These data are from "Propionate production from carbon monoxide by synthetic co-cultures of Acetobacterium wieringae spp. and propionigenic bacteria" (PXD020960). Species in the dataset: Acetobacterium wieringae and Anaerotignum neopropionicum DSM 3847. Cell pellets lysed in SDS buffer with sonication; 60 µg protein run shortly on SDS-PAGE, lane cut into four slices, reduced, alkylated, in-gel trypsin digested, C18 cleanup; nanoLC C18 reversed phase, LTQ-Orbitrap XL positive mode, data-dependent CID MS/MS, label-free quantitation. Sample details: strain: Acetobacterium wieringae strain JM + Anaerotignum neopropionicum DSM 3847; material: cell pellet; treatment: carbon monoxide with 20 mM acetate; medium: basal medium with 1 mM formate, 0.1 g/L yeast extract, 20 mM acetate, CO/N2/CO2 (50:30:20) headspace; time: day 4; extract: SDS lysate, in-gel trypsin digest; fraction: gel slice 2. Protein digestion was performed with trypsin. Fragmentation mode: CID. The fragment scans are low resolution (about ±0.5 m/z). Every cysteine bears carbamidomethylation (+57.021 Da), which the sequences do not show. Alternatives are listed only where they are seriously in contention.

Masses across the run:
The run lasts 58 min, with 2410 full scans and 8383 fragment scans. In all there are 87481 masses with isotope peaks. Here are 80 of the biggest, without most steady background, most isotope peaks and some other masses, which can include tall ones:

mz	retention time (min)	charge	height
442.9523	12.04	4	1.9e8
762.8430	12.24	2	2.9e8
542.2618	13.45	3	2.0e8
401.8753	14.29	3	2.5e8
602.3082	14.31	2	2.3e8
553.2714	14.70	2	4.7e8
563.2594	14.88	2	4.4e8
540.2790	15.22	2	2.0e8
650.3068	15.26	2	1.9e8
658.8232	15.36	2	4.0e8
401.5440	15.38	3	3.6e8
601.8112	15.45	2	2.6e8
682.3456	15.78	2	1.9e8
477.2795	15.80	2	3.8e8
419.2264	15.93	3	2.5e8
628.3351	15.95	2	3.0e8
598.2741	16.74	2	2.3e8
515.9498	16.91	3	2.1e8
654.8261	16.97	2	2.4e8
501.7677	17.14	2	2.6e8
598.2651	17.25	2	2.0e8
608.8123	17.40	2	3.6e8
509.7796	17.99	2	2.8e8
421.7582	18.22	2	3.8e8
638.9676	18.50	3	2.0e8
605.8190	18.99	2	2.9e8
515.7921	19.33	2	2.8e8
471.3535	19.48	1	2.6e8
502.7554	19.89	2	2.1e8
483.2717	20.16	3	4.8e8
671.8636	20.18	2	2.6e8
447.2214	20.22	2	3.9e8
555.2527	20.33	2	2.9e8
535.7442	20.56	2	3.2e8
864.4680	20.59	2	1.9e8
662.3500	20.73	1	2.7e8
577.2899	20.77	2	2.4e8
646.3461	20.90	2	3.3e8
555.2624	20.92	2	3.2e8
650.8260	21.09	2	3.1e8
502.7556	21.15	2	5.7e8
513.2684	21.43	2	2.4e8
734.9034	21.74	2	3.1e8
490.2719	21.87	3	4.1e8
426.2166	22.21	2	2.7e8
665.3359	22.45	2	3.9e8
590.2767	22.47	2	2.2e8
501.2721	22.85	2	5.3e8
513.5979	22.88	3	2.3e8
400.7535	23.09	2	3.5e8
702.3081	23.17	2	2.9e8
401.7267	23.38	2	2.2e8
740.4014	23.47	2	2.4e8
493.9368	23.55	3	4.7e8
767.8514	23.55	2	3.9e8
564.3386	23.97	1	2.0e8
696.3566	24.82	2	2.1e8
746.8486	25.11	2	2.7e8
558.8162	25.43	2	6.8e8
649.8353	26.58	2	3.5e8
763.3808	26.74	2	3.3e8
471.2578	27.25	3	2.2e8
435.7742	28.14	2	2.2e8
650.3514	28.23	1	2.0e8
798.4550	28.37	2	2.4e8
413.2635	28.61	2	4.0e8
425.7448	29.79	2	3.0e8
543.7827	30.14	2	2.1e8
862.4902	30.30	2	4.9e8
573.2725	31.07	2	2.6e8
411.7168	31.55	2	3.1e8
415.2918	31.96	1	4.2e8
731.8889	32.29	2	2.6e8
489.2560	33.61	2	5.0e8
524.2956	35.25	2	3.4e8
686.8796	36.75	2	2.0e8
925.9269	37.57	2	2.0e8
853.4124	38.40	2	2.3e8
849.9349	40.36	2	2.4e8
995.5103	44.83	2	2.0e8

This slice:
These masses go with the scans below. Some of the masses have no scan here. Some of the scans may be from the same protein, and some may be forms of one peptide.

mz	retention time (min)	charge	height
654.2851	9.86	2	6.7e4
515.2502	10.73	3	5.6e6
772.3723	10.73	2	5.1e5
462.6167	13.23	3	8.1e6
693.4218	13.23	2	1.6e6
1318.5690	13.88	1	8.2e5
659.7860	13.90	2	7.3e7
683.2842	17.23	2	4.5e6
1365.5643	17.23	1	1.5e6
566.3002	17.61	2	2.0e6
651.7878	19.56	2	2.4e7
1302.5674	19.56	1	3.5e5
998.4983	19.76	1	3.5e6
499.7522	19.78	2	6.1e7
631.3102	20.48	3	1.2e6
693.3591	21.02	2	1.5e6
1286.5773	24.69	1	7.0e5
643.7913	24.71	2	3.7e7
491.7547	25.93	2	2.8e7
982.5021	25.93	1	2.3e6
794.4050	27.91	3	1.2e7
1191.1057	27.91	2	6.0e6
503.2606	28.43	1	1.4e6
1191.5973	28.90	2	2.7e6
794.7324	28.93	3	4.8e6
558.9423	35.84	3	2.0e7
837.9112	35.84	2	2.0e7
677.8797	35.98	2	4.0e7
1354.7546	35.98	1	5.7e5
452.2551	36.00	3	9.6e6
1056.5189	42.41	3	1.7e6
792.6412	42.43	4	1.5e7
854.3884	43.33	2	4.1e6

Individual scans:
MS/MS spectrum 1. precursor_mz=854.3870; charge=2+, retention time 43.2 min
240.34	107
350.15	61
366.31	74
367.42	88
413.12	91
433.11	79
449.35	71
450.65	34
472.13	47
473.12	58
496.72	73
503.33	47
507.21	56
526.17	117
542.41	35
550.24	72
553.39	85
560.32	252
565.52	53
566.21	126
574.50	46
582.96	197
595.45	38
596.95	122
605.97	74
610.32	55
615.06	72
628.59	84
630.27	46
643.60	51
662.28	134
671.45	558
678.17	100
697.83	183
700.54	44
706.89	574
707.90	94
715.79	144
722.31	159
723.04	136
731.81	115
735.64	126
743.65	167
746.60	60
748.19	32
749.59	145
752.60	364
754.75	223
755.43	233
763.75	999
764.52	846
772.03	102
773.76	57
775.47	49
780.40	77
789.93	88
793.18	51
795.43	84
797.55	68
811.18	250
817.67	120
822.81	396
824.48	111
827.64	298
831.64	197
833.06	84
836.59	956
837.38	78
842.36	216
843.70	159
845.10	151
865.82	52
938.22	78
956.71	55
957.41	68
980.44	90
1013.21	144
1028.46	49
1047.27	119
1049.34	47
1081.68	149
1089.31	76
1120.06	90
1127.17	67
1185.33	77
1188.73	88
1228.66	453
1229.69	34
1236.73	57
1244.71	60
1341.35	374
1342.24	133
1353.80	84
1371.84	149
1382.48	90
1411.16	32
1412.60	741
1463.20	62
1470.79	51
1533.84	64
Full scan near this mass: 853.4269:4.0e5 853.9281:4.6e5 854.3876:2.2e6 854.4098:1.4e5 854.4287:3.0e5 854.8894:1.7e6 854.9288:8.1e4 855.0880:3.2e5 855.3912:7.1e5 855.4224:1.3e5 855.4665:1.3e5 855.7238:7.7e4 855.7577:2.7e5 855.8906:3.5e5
Peptide matches:
- RADFDM[Oxidation]LDTFIANY	confident
Source protein: Propanediol dehydratase large subunit (pduC, A0A1F2PG46)
Fragment matches: y_3 = 367.42 | b_11++ = 671.45 | b_12++ = 706.89 | b_6 = 752.60 | y_7 = 843.70 | y_8 = 956.71 | b_8 = 980.44 | b_9 = 1081.68 | b_10 = 1228.66 | b_10 isotope = 1229.69 | b_12 = 1412.60 | y_13-H2O = 1533.84

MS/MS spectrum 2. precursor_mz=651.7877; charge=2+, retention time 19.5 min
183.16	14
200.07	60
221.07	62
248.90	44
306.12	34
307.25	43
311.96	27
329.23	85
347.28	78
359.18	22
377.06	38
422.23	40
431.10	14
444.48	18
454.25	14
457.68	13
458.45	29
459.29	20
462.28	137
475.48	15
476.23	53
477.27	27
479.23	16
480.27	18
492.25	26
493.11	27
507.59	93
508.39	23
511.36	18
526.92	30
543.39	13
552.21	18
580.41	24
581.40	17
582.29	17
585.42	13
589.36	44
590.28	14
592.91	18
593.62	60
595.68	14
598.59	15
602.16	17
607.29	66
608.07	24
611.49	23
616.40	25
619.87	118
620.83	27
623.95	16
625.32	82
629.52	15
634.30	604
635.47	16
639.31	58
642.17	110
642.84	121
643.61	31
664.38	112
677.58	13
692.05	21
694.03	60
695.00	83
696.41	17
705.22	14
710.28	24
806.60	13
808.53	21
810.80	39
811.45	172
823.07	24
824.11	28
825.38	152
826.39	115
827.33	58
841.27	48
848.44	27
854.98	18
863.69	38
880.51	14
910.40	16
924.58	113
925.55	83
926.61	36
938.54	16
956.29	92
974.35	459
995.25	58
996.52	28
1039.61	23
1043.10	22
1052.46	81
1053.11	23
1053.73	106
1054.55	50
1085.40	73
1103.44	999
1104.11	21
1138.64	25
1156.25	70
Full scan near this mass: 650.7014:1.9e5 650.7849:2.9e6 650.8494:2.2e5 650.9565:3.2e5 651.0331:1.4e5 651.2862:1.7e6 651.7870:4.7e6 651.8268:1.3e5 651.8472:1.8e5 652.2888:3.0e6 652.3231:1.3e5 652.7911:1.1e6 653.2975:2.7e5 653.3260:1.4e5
Peptide matches:
- AQEYM[Oxidation]AMDSLK	confident
Source protein: Propanediol dehydratase large subunit (pduC, A0A1F2PG46)
Fragment matches: b_2 = 200.07 | b_3 = 329.23 | y_3 = 347.28 | y_4 = 462.28 | b_4 = 492.25 | b_5 = 639.31 | p-H2O++ = 642.84 | y_6 = 664.38 | b_6 = 710.28 | y_7 = 811.45 | b_7 = 841.27 | b_8 = 956.29 | y_8 = 974.35 | y_9-H2O = 1085.40 | y_9 = 1103.44

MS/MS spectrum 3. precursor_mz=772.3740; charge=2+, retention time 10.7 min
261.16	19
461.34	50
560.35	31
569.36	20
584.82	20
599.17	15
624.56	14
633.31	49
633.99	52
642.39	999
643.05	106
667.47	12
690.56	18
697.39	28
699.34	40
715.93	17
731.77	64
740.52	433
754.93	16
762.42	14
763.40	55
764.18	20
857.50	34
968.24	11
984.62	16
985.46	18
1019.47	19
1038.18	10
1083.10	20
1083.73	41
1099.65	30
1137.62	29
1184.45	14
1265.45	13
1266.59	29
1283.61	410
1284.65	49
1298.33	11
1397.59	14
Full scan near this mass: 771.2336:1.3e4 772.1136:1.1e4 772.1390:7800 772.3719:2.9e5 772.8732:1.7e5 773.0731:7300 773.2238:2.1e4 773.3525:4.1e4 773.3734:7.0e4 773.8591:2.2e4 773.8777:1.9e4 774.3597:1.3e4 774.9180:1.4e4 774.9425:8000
Peptide matches:
- LM[Oxidation]PSNQCHVTNVK	confident
Source protein: Propanediol dehydratase large subunit (pduC, A0A1F2PG46)
Fragment matches: b_2 = 261.16 | y_4 = 461.34 | y_5 = 560.35 | y_11-H2O++ = 633.31 | y_11++ = 642.39 | y_6 = 697.39 | b_12++ = 699.34 | p-H2O++ = 763.40 | y_7 = 857.50 | y_9 = 1099.65 | y_11-NH3 = 1266.59 | y_11 = 1283.61 | y_11 isotope = 1284.65

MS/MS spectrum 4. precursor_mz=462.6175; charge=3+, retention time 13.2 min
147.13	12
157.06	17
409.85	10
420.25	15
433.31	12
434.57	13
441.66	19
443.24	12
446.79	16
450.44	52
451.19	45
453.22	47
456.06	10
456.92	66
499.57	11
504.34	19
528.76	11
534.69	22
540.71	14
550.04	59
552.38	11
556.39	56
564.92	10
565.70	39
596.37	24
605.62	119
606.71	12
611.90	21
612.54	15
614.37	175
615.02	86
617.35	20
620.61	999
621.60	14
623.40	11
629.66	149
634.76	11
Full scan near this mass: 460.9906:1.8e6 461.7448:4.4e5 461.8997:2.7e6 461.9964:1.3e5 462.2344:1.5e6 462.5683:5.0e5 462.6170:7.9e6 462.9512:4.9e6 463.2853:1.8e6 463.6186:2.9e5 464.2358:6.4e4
Peptide matches:
- RFEALAARPVKK	confident
Source protein: Propanediol dehydratase large subunit (pduC, A0A1F2PG46)
Fragment matches: y_4-H2O = 453.22 | p-H2O+++ = 456.92 | b_10++ = 556.39 | b_5 = 617.35 | b_11++ = 620.61

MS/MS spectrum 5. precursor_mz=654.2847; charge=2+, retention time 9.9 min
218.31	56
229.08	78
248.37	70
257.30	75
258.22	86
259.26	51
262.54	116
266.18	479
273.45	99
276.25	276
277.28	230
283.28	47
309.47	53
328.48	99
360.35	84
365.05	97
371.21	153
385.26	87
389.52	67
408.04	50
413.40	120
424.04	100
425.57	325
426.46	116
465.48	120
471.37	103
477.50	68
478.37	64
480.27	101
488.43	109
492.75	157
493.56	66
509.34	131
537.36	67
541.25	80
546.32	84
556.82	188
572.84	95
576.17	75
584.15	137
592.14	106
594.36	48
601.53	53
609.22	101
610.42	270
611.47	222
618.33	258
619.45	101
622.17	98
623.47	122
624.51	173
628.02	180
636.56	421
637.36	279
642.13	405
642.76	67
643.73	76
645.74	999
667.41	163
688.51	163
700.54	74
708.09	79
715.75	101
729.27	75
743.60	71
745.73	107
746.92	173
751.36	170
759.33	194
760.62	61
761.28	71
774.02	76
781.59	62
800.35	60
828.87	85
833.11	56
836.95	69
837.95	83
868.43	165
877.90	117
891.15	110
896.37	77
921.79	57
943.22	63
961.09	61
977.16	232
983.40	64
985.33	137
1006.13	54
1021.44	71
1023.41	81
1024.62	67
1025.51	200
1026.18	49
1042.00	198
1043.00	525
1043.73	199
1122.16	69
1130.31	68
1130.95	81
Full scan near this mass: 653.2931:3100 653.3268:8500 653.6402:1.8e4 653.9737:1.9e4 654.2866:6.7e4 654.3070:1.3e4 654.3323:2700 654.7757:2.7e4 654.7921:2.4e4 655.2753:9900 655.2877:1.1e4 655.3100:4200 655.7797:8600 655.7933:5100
Peptide matches:
- GAGVQGSQNGSVSC	confident
Source protein: Propanediol dehydratase large subunit (pduC, A0A1F2PG46)
Fragment matches: y_2 = 266.18 | y_3 = 365.05 | b_11 = 943.22 | y_10 = 1023.41

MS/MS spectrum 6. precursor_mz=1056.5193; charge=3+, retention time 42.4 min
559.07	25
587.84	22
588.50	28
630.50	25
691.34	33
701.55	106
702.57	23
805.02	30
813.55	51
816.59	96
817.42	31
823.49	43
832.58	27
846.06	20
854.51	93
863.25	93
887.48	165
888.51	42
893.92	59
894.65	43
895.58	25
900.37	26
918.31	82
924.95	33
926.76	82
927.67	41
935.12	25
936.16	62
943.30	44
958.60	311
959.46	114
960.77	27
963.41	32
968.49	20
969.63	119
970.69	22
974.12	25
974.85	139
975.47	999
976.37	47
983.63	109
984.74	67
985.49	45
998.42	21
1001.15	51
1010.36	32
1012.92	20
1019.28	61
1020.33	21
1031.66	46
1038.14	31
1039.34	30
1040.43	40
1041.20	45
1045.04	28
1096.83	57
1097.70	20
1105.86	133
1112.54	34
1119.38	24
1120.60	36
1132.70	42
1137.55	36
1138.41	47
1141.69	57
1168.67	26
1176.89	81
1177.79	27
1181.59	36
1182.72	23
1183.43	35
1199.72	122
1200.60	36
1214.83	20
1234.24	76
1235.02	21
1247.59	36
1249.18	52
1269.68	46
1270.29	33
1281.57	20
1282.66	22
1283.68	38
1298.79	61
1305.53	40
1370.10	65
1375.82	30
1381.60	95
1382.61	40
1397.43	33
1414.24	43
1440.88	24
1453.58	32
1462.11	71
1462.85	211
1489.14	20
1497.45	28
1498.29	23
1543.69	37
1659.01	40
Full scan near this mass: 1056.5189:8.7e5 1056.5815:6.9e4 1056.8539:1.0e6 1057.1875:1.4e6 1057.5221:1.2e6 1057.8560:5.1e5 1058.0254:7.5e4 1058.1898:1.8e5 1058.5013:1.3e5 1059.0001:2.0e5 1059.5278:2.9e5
Peptide matches:
- LMPSNQCHVTNVKDNMVQIAADAAEAAIR	confident
Source protein: Propanediol dehydratase large subunit (pduC, A0A1F2PG46)
Fragment matches: y_6 = 630.50 | y_7 = 701.55 | y_7 isotope = 702.57 | y_8 = 816.59 | y_8 isotope = 817.42 | y_9 = 887.48 | y_9 isotope = 888.51 | b_16-H2O++ = 926.76 | y_10 = 958.60 | y_10 isotope = 959.46 | b_8 = 968.49 | y_27+++ = 975.47 | b_19++ = 1105.86 | b_10 = 1168.67 | b_21++ = 1176.89 | y_12 = 1199.72 | y_12 isotope = 1200.60 | b_11 = 1282.66 | y_13 = 1298.79 | b_12 = 1381.60 | b_12 isotope = 1382.61 | y_16 = 1659.01

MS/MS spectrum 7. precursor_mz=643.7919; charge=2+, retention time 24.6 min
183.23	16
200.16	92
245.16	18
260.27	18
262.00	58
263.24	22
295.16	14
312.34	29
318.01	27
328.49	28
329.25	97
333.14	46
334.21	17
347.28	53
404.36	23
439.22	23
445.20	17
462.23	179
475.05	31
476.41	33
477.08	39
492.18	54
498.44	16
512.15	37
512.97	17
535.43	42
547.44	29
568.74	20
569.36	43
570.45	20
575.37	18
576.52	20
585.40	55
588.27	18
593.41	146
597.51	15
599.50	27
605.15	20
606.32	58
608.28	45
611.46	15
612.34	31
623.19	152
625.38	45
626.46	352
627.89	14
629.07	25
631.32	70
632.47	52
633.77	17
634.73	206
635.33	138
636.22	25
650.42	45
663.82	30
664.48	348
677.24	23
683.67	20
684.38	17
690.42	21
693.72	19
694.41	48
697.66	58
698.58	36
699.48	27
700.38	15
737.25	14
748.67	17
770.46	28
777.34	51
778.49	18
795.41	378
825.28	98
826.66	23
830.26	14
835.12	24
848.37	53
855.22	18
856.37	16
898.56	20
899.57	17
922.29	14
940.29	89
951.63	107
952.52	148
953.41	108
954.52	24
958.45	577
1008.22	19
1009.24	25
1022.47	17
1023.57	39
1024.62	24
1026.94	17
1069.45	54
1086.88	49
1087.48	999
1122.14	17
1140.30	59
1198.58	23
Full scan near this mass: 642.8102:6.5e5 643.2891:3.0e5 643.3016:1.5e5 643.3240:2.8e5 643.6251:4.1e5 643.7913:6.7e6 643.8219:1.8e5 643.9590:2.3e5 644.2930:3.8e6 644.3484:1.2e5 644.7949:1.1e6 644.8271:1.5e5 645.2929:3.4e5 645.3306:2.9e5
Against scan 2, this peptide measures about 15.99 Da lighter. Shared peaks include that scan's b_2, b_4, y_3, y_4 and y_6. Moved by the same mass: scan 2's b_5 to 623.19, b_6 to 694.41, b_7 to 825.28, b_8 to 940.29, y_7 to 795.41.
Peptide matches:
- AQEYMAMDSLK	confident
Source protein: Propanediol dehydratase large subunit (pduC, A0A1F2PG46)
Fragment matches: b_2 = 200.16 | b_3 or y_3-H2O = 329.25 | y_3 = 347.28 | y_4 = 462.23 | b_4-NH3 = 475.05 | b_4 = 492.18 | y_5 = 593.41 | b_5-H2O = 605.15 | b_5-NH3 = 606.32 | y_10++ = 608.28 | b_5 = 623.19 | p-H2O++ = 634.73 | y_6 = 664.48 | b_6-NH3 = 677.24 | b_6 = 694.41 | y_7-H2O = 777.34 | y_7-H2O isotope = 778.49 | y_7 = 795.41 | b_7 = 825.28 | b_8 = 940.29 | y_8 = 958.45 | b_9-H2O = 1009.24 | y_9-H2O = 1069.45 | y_9 = 1087.48 | y_10-NH3 = 1198.58

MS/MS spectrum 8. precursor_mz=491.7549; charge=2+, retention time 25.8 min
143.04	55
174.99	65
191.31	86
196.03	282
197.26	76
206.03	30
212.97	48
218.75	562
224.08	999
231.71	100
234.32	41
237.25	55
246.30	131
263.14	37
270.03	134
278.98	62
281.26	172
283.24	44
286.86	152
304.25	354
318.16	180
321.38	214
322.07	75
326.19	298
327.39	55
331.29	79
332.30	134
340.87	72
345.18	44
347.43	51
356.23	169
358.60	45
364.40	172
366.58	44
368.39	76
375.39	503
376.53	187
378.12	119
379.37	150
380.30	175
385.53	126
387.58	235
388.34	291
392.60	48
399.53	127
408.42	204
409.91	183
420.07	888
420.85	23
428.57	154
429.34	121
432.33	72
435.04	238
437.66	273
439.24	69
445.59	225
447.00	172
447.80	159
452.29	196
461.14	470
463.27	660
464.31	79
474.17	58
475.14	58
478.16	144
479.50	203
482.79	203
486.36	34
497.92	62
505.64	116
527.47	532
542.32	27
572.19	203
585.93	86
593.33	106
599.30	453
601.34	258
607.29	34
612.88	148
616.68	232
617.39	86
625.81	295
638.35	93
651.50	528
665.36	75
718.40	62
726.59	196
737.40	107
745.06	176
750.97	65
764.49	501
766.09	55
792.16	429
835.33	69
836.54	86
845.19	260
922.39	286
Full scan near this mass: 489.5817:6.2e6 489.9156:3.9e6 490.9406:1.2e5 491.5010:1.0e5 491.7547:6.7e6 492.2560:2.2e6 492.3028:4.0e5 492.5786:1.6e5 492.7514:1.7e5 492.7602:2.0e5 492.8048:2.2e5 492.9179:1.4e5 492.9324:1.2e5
Peptide matches:
- SMLYLEAR	probable
Source protein: Propanediol dehydratase large subunit (pduC, A0A1F2PG46)
Fragment matches: a_2 = 191.31 | y_2 = 246.30 | a_3 = 304.25 | b_3 = 332.30 | y_3 = 375.39 | p-H2O++ = 482.79 | y_5 = 651.50 | b_6 = 737.40 | y_6 = 764.49

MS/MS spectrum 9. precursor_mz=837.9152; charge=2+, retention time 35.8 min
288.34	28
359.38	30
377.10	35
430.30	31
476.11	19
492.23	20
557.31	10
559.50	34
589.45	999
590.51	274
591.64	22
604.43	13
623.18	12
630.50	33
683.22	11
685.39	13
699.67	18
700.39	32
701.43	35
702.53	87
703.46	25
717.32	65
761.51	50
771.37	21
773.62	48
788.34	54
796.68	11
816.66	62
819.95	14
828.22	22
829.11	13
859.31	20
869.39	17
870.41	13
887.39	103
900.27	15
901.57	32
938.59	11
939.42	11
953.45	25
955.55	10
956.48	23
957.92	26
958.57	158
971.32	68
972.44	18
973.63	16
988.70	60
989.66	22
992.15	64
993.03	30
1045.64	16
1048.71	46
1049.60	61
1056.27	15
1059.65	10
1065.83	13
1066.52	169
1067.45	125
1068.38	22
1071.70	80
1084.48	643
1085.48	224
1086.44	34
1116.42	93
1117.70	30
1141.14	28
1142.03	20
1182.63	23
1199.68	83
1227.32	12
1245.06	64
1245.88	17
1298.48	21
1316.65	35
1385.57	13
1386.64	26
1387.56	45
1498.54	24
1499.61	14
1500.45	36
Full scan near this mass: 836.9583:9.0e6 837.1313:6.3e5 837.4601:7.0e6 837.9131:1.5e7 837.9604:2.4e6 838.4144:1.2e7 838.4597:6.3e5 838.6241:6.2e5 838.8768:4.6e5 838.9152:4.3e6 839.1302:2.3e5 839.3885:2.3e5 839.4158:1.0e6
Relative to scan 6, this peptide measures about 1492.72 Da lighter. Shared peaks include scan 6's y_6, y_7, y_9, y_10 and y_12.
Peptide matches:
- DNM[Oxidation]VQIAADAAEAAIR	confident
Source protein: Propanediol dehydratase large subunit (pduC, A0A1F2PG46)
Fragment matches: y_2 = 288.34 | y_3 = 359.38 | b_3 = 377.10 | y_4 = 430.30 | y_6 = 630.50 | b_6-NH3 = 700.39 | y_7 = 701.43 | b_6 = 717.32 | b_7-NH3 = 771.37 | b_7 = 788.34 | b_8 = 859.31 | y_9 = 887.39 | b_9-H2O = 956.48 | y_10 = 958.57 | y_11 = 1071.70 | b_11 = 1116.42 | y_12-NH3 = 1182.63 | y_12 = 1199.68 | b_13-H2O = 1298.48 | b_13 = 1316.65 | b_14 = 1387.56

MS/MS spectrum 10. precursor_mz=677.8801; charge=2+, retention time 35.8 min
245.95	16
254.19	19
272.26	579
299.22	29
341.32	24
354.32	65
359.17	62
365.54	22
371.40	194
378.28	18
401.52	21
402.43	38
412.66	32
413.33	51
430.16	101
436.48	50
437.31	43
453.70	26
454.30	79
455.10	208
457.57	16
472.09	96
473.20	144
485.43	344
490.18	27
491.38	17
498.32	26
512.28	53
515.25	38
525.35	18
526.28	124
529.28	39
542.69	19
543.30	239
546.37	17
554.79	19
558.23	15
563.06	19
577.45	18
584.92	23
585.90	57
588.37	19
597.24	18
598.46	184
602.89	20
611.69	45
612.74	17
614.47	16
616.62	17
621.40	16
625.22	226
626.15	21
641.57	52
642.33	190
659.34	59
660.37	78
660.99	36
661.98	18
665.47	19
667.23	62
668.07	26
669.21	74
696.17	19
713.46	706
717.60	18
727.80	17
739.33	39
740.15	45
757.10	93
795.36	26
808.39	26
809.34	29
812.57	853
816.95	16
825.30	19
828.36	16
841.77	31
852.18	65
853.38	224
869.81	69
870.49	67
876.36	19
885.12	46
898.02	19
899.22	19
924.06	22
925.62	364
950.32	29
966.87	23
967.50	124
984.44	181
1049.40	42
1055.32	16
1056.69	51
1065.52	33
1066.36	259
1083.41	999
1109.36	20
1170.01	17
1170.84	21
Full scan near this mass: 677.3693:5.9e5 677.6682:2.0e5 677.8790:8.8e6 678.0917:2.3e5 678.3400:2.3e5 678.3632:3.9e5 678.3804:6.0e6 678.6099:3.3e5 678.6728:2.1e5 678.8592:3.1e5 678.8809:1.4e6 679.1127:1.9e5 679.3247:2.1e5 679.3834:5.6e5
Peptide matches:
- IANMLVDINVPR	confident
Source protein: Propanediol dehydratase large subunit (pduC, A0A1F2PG46)
Fragment matches: y_2 = 272.26 | b_3 = 299.22 | y_3-NH3 = 354.32 | y_3 = 371.40 | b_4-NH3 = 413.33 | b_4 = 430.16 | y_4 = 485.43 | b_5-NH3 = 526.28 | b_5 = 543.30 | y_5 = 598.46 | b_6-NH3 = 625.22 | b_6-NH3 isotope = 626.15 | b_6 = 642.33 | y_6 = 713.46 | b_7-H2O = 739.33 | y_7 = 812.57 | b_8-NH3 = 853.38 | b_8 = 870.49 | y_8 = 925.62 | b_9-NH3 = 967.50 | b_9 = 984.44 | y_9 = 1056.69 | b_10-H2O = 1065.52 | b_10 = 1083.41 | y_10 = 1170.84

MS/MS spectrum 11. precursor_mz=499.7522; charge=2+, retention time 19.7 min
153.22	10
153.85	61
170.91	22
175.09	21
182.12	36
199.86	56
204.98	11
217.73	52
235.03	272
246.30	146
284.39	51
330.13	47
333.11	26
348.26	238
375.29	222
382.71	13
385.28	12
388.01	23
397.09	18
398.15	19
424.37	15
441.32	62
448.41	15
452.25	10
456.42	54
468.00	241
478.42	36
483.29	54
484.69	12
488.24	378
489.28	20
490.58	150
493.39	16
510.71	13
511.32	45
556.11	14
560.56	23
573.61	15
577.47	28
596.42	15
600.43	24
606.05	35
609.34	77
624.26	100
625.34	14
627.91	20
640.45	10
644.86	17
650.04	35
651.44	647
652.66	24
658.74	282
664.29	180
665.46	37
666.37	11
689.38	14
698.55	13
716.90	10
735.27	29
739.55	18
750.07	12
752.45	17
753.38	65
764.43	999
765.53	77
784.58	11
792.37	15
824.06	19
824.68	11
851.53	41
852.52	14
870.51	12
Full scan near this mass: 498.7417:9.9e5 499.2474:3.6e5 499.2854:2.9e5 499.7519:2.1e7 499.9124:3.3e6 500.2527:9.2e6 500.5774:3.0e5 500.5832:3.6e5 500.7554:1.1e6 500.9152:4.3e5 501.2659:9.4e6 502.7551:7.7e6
Against scan 8, the neutral mass is about 15.99 Da heavier. The peaks in common include scan 8's y_2, y_3, y_5 and y_6. Moved by the same mass: scan 8's b_3 to 348.26, b_6 to 753.38.
Peptide matches:
- SM[Oxidation]LYLEAR	confident
Source protein: Propanediol dehydratase large subunit (pduC, A0A1F2PG46)
Fragment matches: y_1 = 175.09 | b_2 = 235.03 | y_2 = 246.30 | b_3-H2O = 330.13 | b_3 = 348.26 | y_3 = 375.29 | y_7++ = 456.42 | a_4 = 483.29 | y_4 = 488.24 | y_4 isotope = 489.28 | p-H2O++ = 490.58 | b_4 = 511.32 | b_5 = 624.26 | b_5 isotope = 625.34 | y_5 = 651.44 | b_6 = 753.38 | y_6 = 764.43 | y_6 isotope = 765.53

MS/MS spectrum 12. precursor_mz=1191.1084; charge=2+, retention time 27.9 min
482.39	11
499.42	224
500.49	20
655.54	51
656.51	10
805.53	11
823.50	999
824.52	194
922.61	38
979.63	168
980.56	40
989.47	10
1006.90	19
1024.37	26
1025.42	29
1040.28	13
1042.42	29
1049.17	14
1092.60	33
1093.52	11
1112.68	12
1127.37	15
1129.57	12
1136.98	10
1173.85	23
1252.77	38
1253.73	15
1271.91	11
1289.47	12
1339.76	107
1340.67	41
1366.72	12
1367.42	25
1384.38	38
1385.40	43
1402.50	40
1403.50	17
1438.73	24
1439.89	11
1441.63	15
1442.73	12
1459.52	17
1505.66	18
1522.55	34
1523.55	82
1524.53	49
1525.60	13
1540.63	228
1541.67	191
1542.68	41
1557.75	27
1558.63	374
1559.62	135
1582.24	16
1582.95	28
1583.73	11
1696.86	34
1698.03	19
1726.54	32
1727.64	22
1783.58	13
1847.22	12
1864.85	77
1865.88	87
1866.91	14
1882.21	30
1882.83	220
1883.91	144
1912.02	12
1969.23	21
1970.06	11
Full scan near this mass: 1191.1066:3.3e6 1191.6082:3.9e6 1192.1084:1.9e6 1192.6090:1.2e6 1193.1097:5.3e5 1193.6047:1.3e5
Peptide matches:
- GAGVQGSQNGSVSCIGVPAGVPGGIR	confident
Source protein: Propanediol dehydratase large subunit (pduC, A0A1F2PG46)
Fragment matches: y_5 = 499.42 | y_5 isotope = 500.49 | y_7 = 655.54 | y_7 isotope = 656.51 | y_9 = 823.50 | y_9 isotope = 824.52 | y_10 = 922.61 | y_11 = 979.63 | y_11 isotope = 980.56 | b_12-H2O = 1024.37 | b_12-NH3 = 1025.42 | b_12 = 1042.42 | y_12 = 1092.60 | y_12 isotope = 1093.52 | b_13 = 1129.57 | y_13 = 1252.77 | y_13 isotope = 1253.73 | y_14 = 1339.76 | y_14 isotope = 1340.67 | b_15 = 1402.50 | b_15 isotope = 1403.50 | y_15 = 1438.73 | y_15 isotope = 1439.89 | b_17-H2O = 1540.63 | b_17-H2O isotope = 1541.67 | b_17 = 1558.63 | b_17 isotope = 1559.62 | y_17 = 1582.95 | y_18 = 1696.86 | y_18 isotope = 1698.03 | b_21-H2O = 1864.85 | b_21 = 1882.83 | b_21 isotope = 1883.91 | y_21 = 1969.23 | y_21 isotope = 1970.06

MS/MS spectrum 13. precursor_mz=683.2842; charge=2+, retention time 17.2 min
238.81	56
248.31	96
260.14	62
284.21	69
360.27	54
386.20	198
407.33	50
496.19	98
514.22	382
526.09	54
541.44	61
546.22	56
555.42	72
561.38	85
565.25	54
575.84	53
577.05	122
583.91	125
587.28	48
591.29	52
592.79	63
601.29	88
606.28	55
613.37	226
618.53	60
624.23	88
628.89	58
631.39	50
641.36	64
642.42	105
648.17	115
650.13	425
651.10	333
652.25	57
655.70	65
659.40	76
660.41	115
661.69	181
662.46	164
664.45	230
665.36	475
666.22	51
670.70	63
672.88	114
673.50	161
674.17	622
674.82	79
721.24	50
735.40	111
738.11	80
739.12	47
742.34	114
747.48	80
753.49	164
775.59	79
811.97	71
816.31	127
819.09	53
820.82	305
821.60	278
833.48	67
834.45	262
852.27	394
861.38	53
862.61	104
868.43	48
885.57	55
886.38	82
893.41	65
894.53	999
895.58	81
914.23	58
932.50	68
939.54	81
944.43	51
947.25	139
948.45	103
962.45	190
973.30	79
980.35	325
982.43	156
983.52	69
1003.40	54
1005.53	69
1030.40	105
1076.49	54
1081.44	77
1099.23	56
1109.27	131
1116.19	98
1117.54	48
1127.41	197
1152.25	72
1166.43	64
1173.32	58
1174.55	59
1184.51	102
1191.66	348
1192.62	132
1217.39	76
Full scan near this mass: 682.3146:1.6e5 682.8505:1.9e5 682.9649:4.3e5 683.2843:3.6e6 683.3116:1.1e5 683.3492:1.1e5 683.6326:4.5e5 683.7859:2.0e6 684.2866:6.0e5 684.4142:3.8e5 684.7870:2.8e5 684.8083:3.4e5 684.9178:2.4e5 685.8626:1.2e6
Peptide matches:
- FTSGSGSEVQM[Oxidation]GY	confident
Source protein: Propanediol dehydratase large subunit (pduC, A0A1F2PG46)
Fragment matches: y_3 = 386.20 | y_4-H2O = 496.19 | y_4 = 514.22 | b_7-H2O = 606.28 | y_5 = 613.37 | b_7 = 624.23 | p-H2O++ = 674.17 | b_8-H2O = 735.40 | y_6 = 742.34 | b_8 = 753.49 | b_9-H2O = 834.45 | b_9 = 852.27 | y_8-H2O = 868.43 | y_8 = 886.38 | b_10-H2O = 962.45 | y_9 = 973.30 | b_10 = 980.35 | y_10 = 1030.40 | y_11 = 1117.54 | b_11 = 1127.41 | b_12-H2O = 1166.43 | b_12 = 1184.51

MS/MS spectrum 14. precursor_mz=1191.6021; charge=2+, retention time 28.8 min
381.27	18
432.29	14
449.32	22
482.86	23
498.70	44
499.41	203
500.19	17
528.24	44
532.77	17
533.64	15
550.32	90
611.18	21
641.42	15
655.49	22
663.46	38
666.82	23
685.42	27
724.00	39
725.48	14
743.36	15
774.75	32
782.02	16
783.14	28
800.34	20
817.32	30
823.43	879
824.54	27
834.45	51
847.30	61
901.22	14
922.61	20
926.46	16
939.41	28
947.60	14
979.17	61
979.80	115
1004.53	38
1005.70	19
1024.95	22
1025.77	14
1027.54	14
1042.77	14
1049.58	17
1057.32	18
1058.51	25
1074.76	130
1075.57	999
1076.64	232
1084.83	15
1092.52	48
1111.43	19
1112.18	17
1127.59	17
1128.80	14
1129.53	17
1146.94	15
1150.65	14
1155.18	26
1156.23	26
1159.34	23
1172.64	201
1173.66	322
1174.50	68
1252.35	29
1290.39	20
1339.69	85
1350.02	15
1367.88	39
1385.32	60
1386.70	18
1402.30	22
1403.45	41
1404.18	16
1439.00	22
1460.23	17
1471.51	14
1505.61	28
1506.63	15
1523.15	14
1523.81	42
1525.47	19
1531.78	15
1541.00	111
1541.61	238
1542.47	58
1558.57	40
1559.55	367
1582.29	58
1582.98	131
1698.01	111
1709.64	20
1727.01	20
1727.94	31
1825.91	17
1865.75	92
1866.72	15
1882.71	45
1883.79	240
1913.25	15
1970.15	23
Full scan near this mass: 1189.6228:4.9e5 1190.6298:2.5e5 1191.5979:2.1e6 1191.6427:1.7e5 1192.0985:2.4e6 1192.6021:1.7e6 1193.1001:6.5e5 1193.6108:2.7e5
Compared with scan 12, the neutral mass is about 0.99 Da heavier. The peaks in common include that scan's y_5, y_7, y_9, y_10, y_11, y_12, y_14 and y_17.
Peptide matches:
- GAGVQGSQN[Deamidated]GSVSCIGVPAGVPGGIR	confident
Source protein: Propanediol dehydratase large subunit (pduC, A0A1F2PG46)
Fragment matches: y_5 = 499.41 | y_7 = 655.49 | b_8 = 685.42 | y_9 = 823.43 | y_9 isotope = 824.54 | y_10 = 922.61 | y_11 = 979.80 | y_12-H2O = 1074.76 | y_12-NH3 = 1075.57 | y_12-NH3 isotope = 1076.64 | y_12 = 1092.52 | b_14 = 1290.39 | y_14 = 1339.69 | b_15 = 1403.45 | b_17-H2O = 1541.61 | b_17-H2O isotope = 1542.47 | b_17 = 1559.55 | y_17 = 1582.98 | y_18 = 1698.01 | b_19-H2O = 1709.64 | b_19 = 1727.94 | b_21-H2O = 1865.75 | b_21-H2O isotope = 1866.72 | b_21 = 1883.79

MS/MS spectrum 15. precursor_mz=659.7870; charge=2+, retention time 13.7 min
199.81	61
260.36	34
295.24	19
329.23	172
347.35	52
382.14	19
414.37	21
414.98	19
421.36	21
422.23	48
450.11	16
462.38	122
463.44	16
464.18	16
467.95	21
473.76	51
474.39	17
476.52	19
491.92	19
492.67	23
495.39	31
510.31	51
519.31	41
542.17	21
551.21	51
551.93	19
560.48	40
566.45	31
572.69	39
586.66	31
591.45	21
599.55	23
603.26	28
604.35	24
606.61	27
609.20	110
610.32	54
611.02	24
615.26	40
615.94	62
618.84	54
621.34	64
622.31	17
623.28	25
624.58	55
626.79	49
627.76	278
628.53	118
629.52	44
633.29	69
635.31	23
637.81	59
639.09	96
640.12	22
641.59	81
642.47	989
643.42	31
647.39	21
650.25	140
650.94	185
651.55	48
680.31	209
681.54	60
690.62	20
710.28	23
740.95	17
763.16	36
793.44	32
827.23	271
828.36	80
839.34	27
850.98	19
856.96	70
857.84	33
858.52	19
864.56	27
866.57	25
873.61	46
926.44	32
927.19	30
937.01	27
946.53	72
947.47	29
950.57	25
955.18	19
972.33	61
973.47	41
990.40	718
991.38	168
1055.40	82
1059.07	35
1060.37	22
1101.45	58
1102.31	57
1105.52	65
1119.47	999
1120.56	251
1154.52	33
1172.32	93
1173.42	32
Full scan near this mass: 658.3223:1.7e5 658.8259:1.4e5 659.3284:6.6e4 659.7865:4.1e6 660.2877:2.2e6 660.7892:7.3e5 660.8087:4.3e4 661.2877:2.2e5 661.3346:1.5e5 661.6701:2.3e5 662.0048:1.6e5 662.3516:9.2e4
Against scan 2, this peptide measures about 16.00 Da heavier. The peaks in common include scan 2's b_3, b_5, b_6, y_3 and y_4. Shifted by that mass: scan 2's y_6 to 680.31, y_7 to 827.23, y_8 to 990.40, y_9 to 1119.47.
Peptide matches:
- AQEYM[Oxidation]AM[Oxidation]DSLK	confident
Source protein: Propanediol dehydratase large subunit (pduC, A0A1F2PG46)
Fragment matches: b_3 = 329.23 | y_3 = 347.35 | y_4 = 462.38 | y_4 isotope = 463.44 | y_5 = 609.20 | y_5 isotope = 610.32 | b_5 = 639.09 | b_5 isotope = 640.12 | p-H2O++ = 650.94 | y_6 = 680.31 | b_6 = 710.28 | y_7 = 827.23 | y_7 isotope = 828.36 | b_7-H2O = 839.34 | y_8 = 990.40 | y_8 isotope = 991.38 | y_9-H2O = 1101.45 | y_9 = 1119.47 | y_9 isotope = 1120.56 | b_10-H2O = 1154.52 | b_10 = 1172.32 | b_10 isotope = 1173.42

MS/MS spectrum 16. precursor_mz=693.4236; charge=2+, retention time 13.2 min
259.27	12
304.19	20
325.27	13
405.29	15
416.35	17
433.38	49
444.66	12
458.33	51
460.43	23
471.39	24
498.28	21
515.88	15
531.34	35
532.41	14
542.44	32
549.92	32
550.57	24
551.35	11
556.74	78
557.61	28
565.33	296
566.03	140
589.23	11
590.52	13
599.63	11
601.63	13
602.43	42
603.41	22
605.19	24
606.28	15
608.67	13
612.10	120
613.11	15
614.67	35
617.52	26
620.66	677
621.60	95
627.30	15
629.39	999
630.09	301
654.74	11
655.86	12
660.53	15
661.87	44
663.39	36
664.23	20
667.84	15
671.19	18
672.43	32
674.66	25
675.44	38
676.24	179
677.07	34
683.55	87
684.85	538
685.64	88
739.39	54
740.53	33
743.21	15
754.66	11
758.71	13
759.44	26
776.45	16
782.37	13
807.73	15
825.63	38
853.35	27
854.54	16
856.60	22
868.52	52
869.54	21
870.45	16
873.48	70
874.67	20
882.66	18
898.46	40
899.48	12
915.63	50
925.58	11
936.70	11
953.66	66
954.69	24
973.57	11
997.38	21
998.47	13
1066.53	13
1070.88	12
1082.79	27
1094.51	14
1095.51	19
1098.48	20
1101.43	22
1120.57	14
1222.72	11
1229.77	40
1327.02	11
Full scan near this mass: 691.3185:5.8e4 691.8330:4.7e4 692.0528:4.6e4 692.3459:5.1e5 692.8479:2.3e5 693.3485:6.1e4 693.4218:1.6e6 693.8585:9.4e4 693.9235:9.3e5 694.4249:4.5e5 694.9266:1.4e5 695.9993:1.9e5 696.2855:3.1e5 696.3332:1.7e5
Peptide matches:
- RFEALAARPVKK	confident
Source protein: Propanediol dehydratase large subunit (pduC, A0A1F2PG46)
Fragment matches: b_2 = 304.19 | b_3 = 433.38 | y_4 = 471.39 | b_5 = 617.52 | b_11++ = 620.66 | p-H2O++ = 684.85 | b_7 = 759.44 | b_8-NH3 = 898.46 | b_8-NH3 isotope = 899.48 | b_8 = 915.63 | y_9 = 953.66 | y_9 isotope = 954.69 | y_10 = 1082.79 | y_11 = 1229.77

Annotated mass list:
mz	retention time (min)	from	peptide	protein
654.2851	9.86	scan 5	GAGVQGSQNGSVSC	pduC
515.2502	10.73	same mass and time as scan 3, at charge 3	LM[Oxidation]PSNQCHVTNVK	pduC
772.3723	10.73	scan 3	LM[Oxidation]PSNQCHVTNVK	pduC
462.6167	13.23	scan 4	RFEALAARPVKK	pduC
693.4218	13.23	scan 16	RFEALAARPVKK	pduC
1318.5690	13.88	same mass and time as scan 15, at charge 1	AQEYM[Oxidation]AM[Oxidation]DSLK	pduC
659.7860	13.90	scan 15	AQEYM[Oxidation]AM[Oxidation]DSLK	pduC
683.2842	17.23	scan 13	FTSGSGSEVQM[Oxidation]GY	pduC
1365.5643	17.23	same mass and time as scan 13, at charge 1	FTSGSGSEVQM[Oxidation]GY	pduC
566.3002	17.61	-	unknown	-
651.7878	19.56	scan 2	AQEYM[Oxidation]AMDSLK	pduC
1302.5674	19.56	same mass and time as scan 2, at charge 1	AQEYM[Oxidation]AMDSLK	pduC
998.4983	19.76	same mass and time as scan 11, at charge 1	SM[Oxidation]LYLEAR	pduC
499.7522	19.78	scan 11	SM[Oxidation]LYLEAR	pduC
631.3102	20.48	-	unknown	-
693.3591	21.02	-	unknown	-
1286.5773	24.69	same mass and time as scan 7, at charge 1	AQEYMAMDSLK	pduC
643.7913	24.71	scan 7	AQEYMAMDSLK	pduC
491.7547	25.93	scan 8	SMLYLEAR	pduC
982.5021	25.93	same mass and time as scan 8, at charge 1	SMLYLEAR	pduC
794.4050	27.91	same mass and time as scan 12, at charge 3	GAGVQGSQNGSVSCIGVPAGVPGGIR	pduC
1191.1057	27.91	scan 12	GAGVQGSQNGSVSCIGVPAGVPGGIR	pduC
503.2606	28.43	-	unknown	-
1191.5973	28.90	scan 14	GAGVQGSQN[Deamidated]GSVSCIGVPAGVPGGIR	pduC
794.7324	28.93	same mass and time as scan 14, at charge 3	GAGVQGSQN[Deamidated]GSVSCIGVPAGVPGGIR	pduC
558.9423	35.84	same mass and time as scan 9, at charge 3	DNM[Oxidation]VQIAADAAEAAIR	pduC
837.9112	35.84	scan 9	DNM[Oxidation]VQIAADAAEAAIR	pduC
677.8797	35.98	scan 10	IANMLVDINVPR	pduC
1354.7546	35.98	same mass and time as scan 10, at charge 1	IANMLVDINVPR	pduC
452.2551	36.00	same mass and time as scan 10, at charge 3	IANMLVDINVPR	pduC
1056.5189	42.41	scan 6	LMPSNQCHVTNVKDNMVQIAADAAEAAIR	pduC
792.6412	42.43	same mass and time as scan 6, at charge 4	LMPSNQCHVTNVKDNMVQIAADAAEAAIR	pduC
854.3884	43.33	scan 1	RADFDM[Oxidation]LDTFIANY	pduC

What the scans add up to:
- Scans 1, 2, 3, 4, 5, 6, 7, 8, 9, 10, 11, 12, 13, 14, 15 and 16: 11 peptides of Propanediol dehydratase large subunit (pduC, A0A1F2PG46). These scans cover residues 5-16, 56-69, 76-98, 136-164, 258-270, 275-282 and 289-314 of its 553 residues.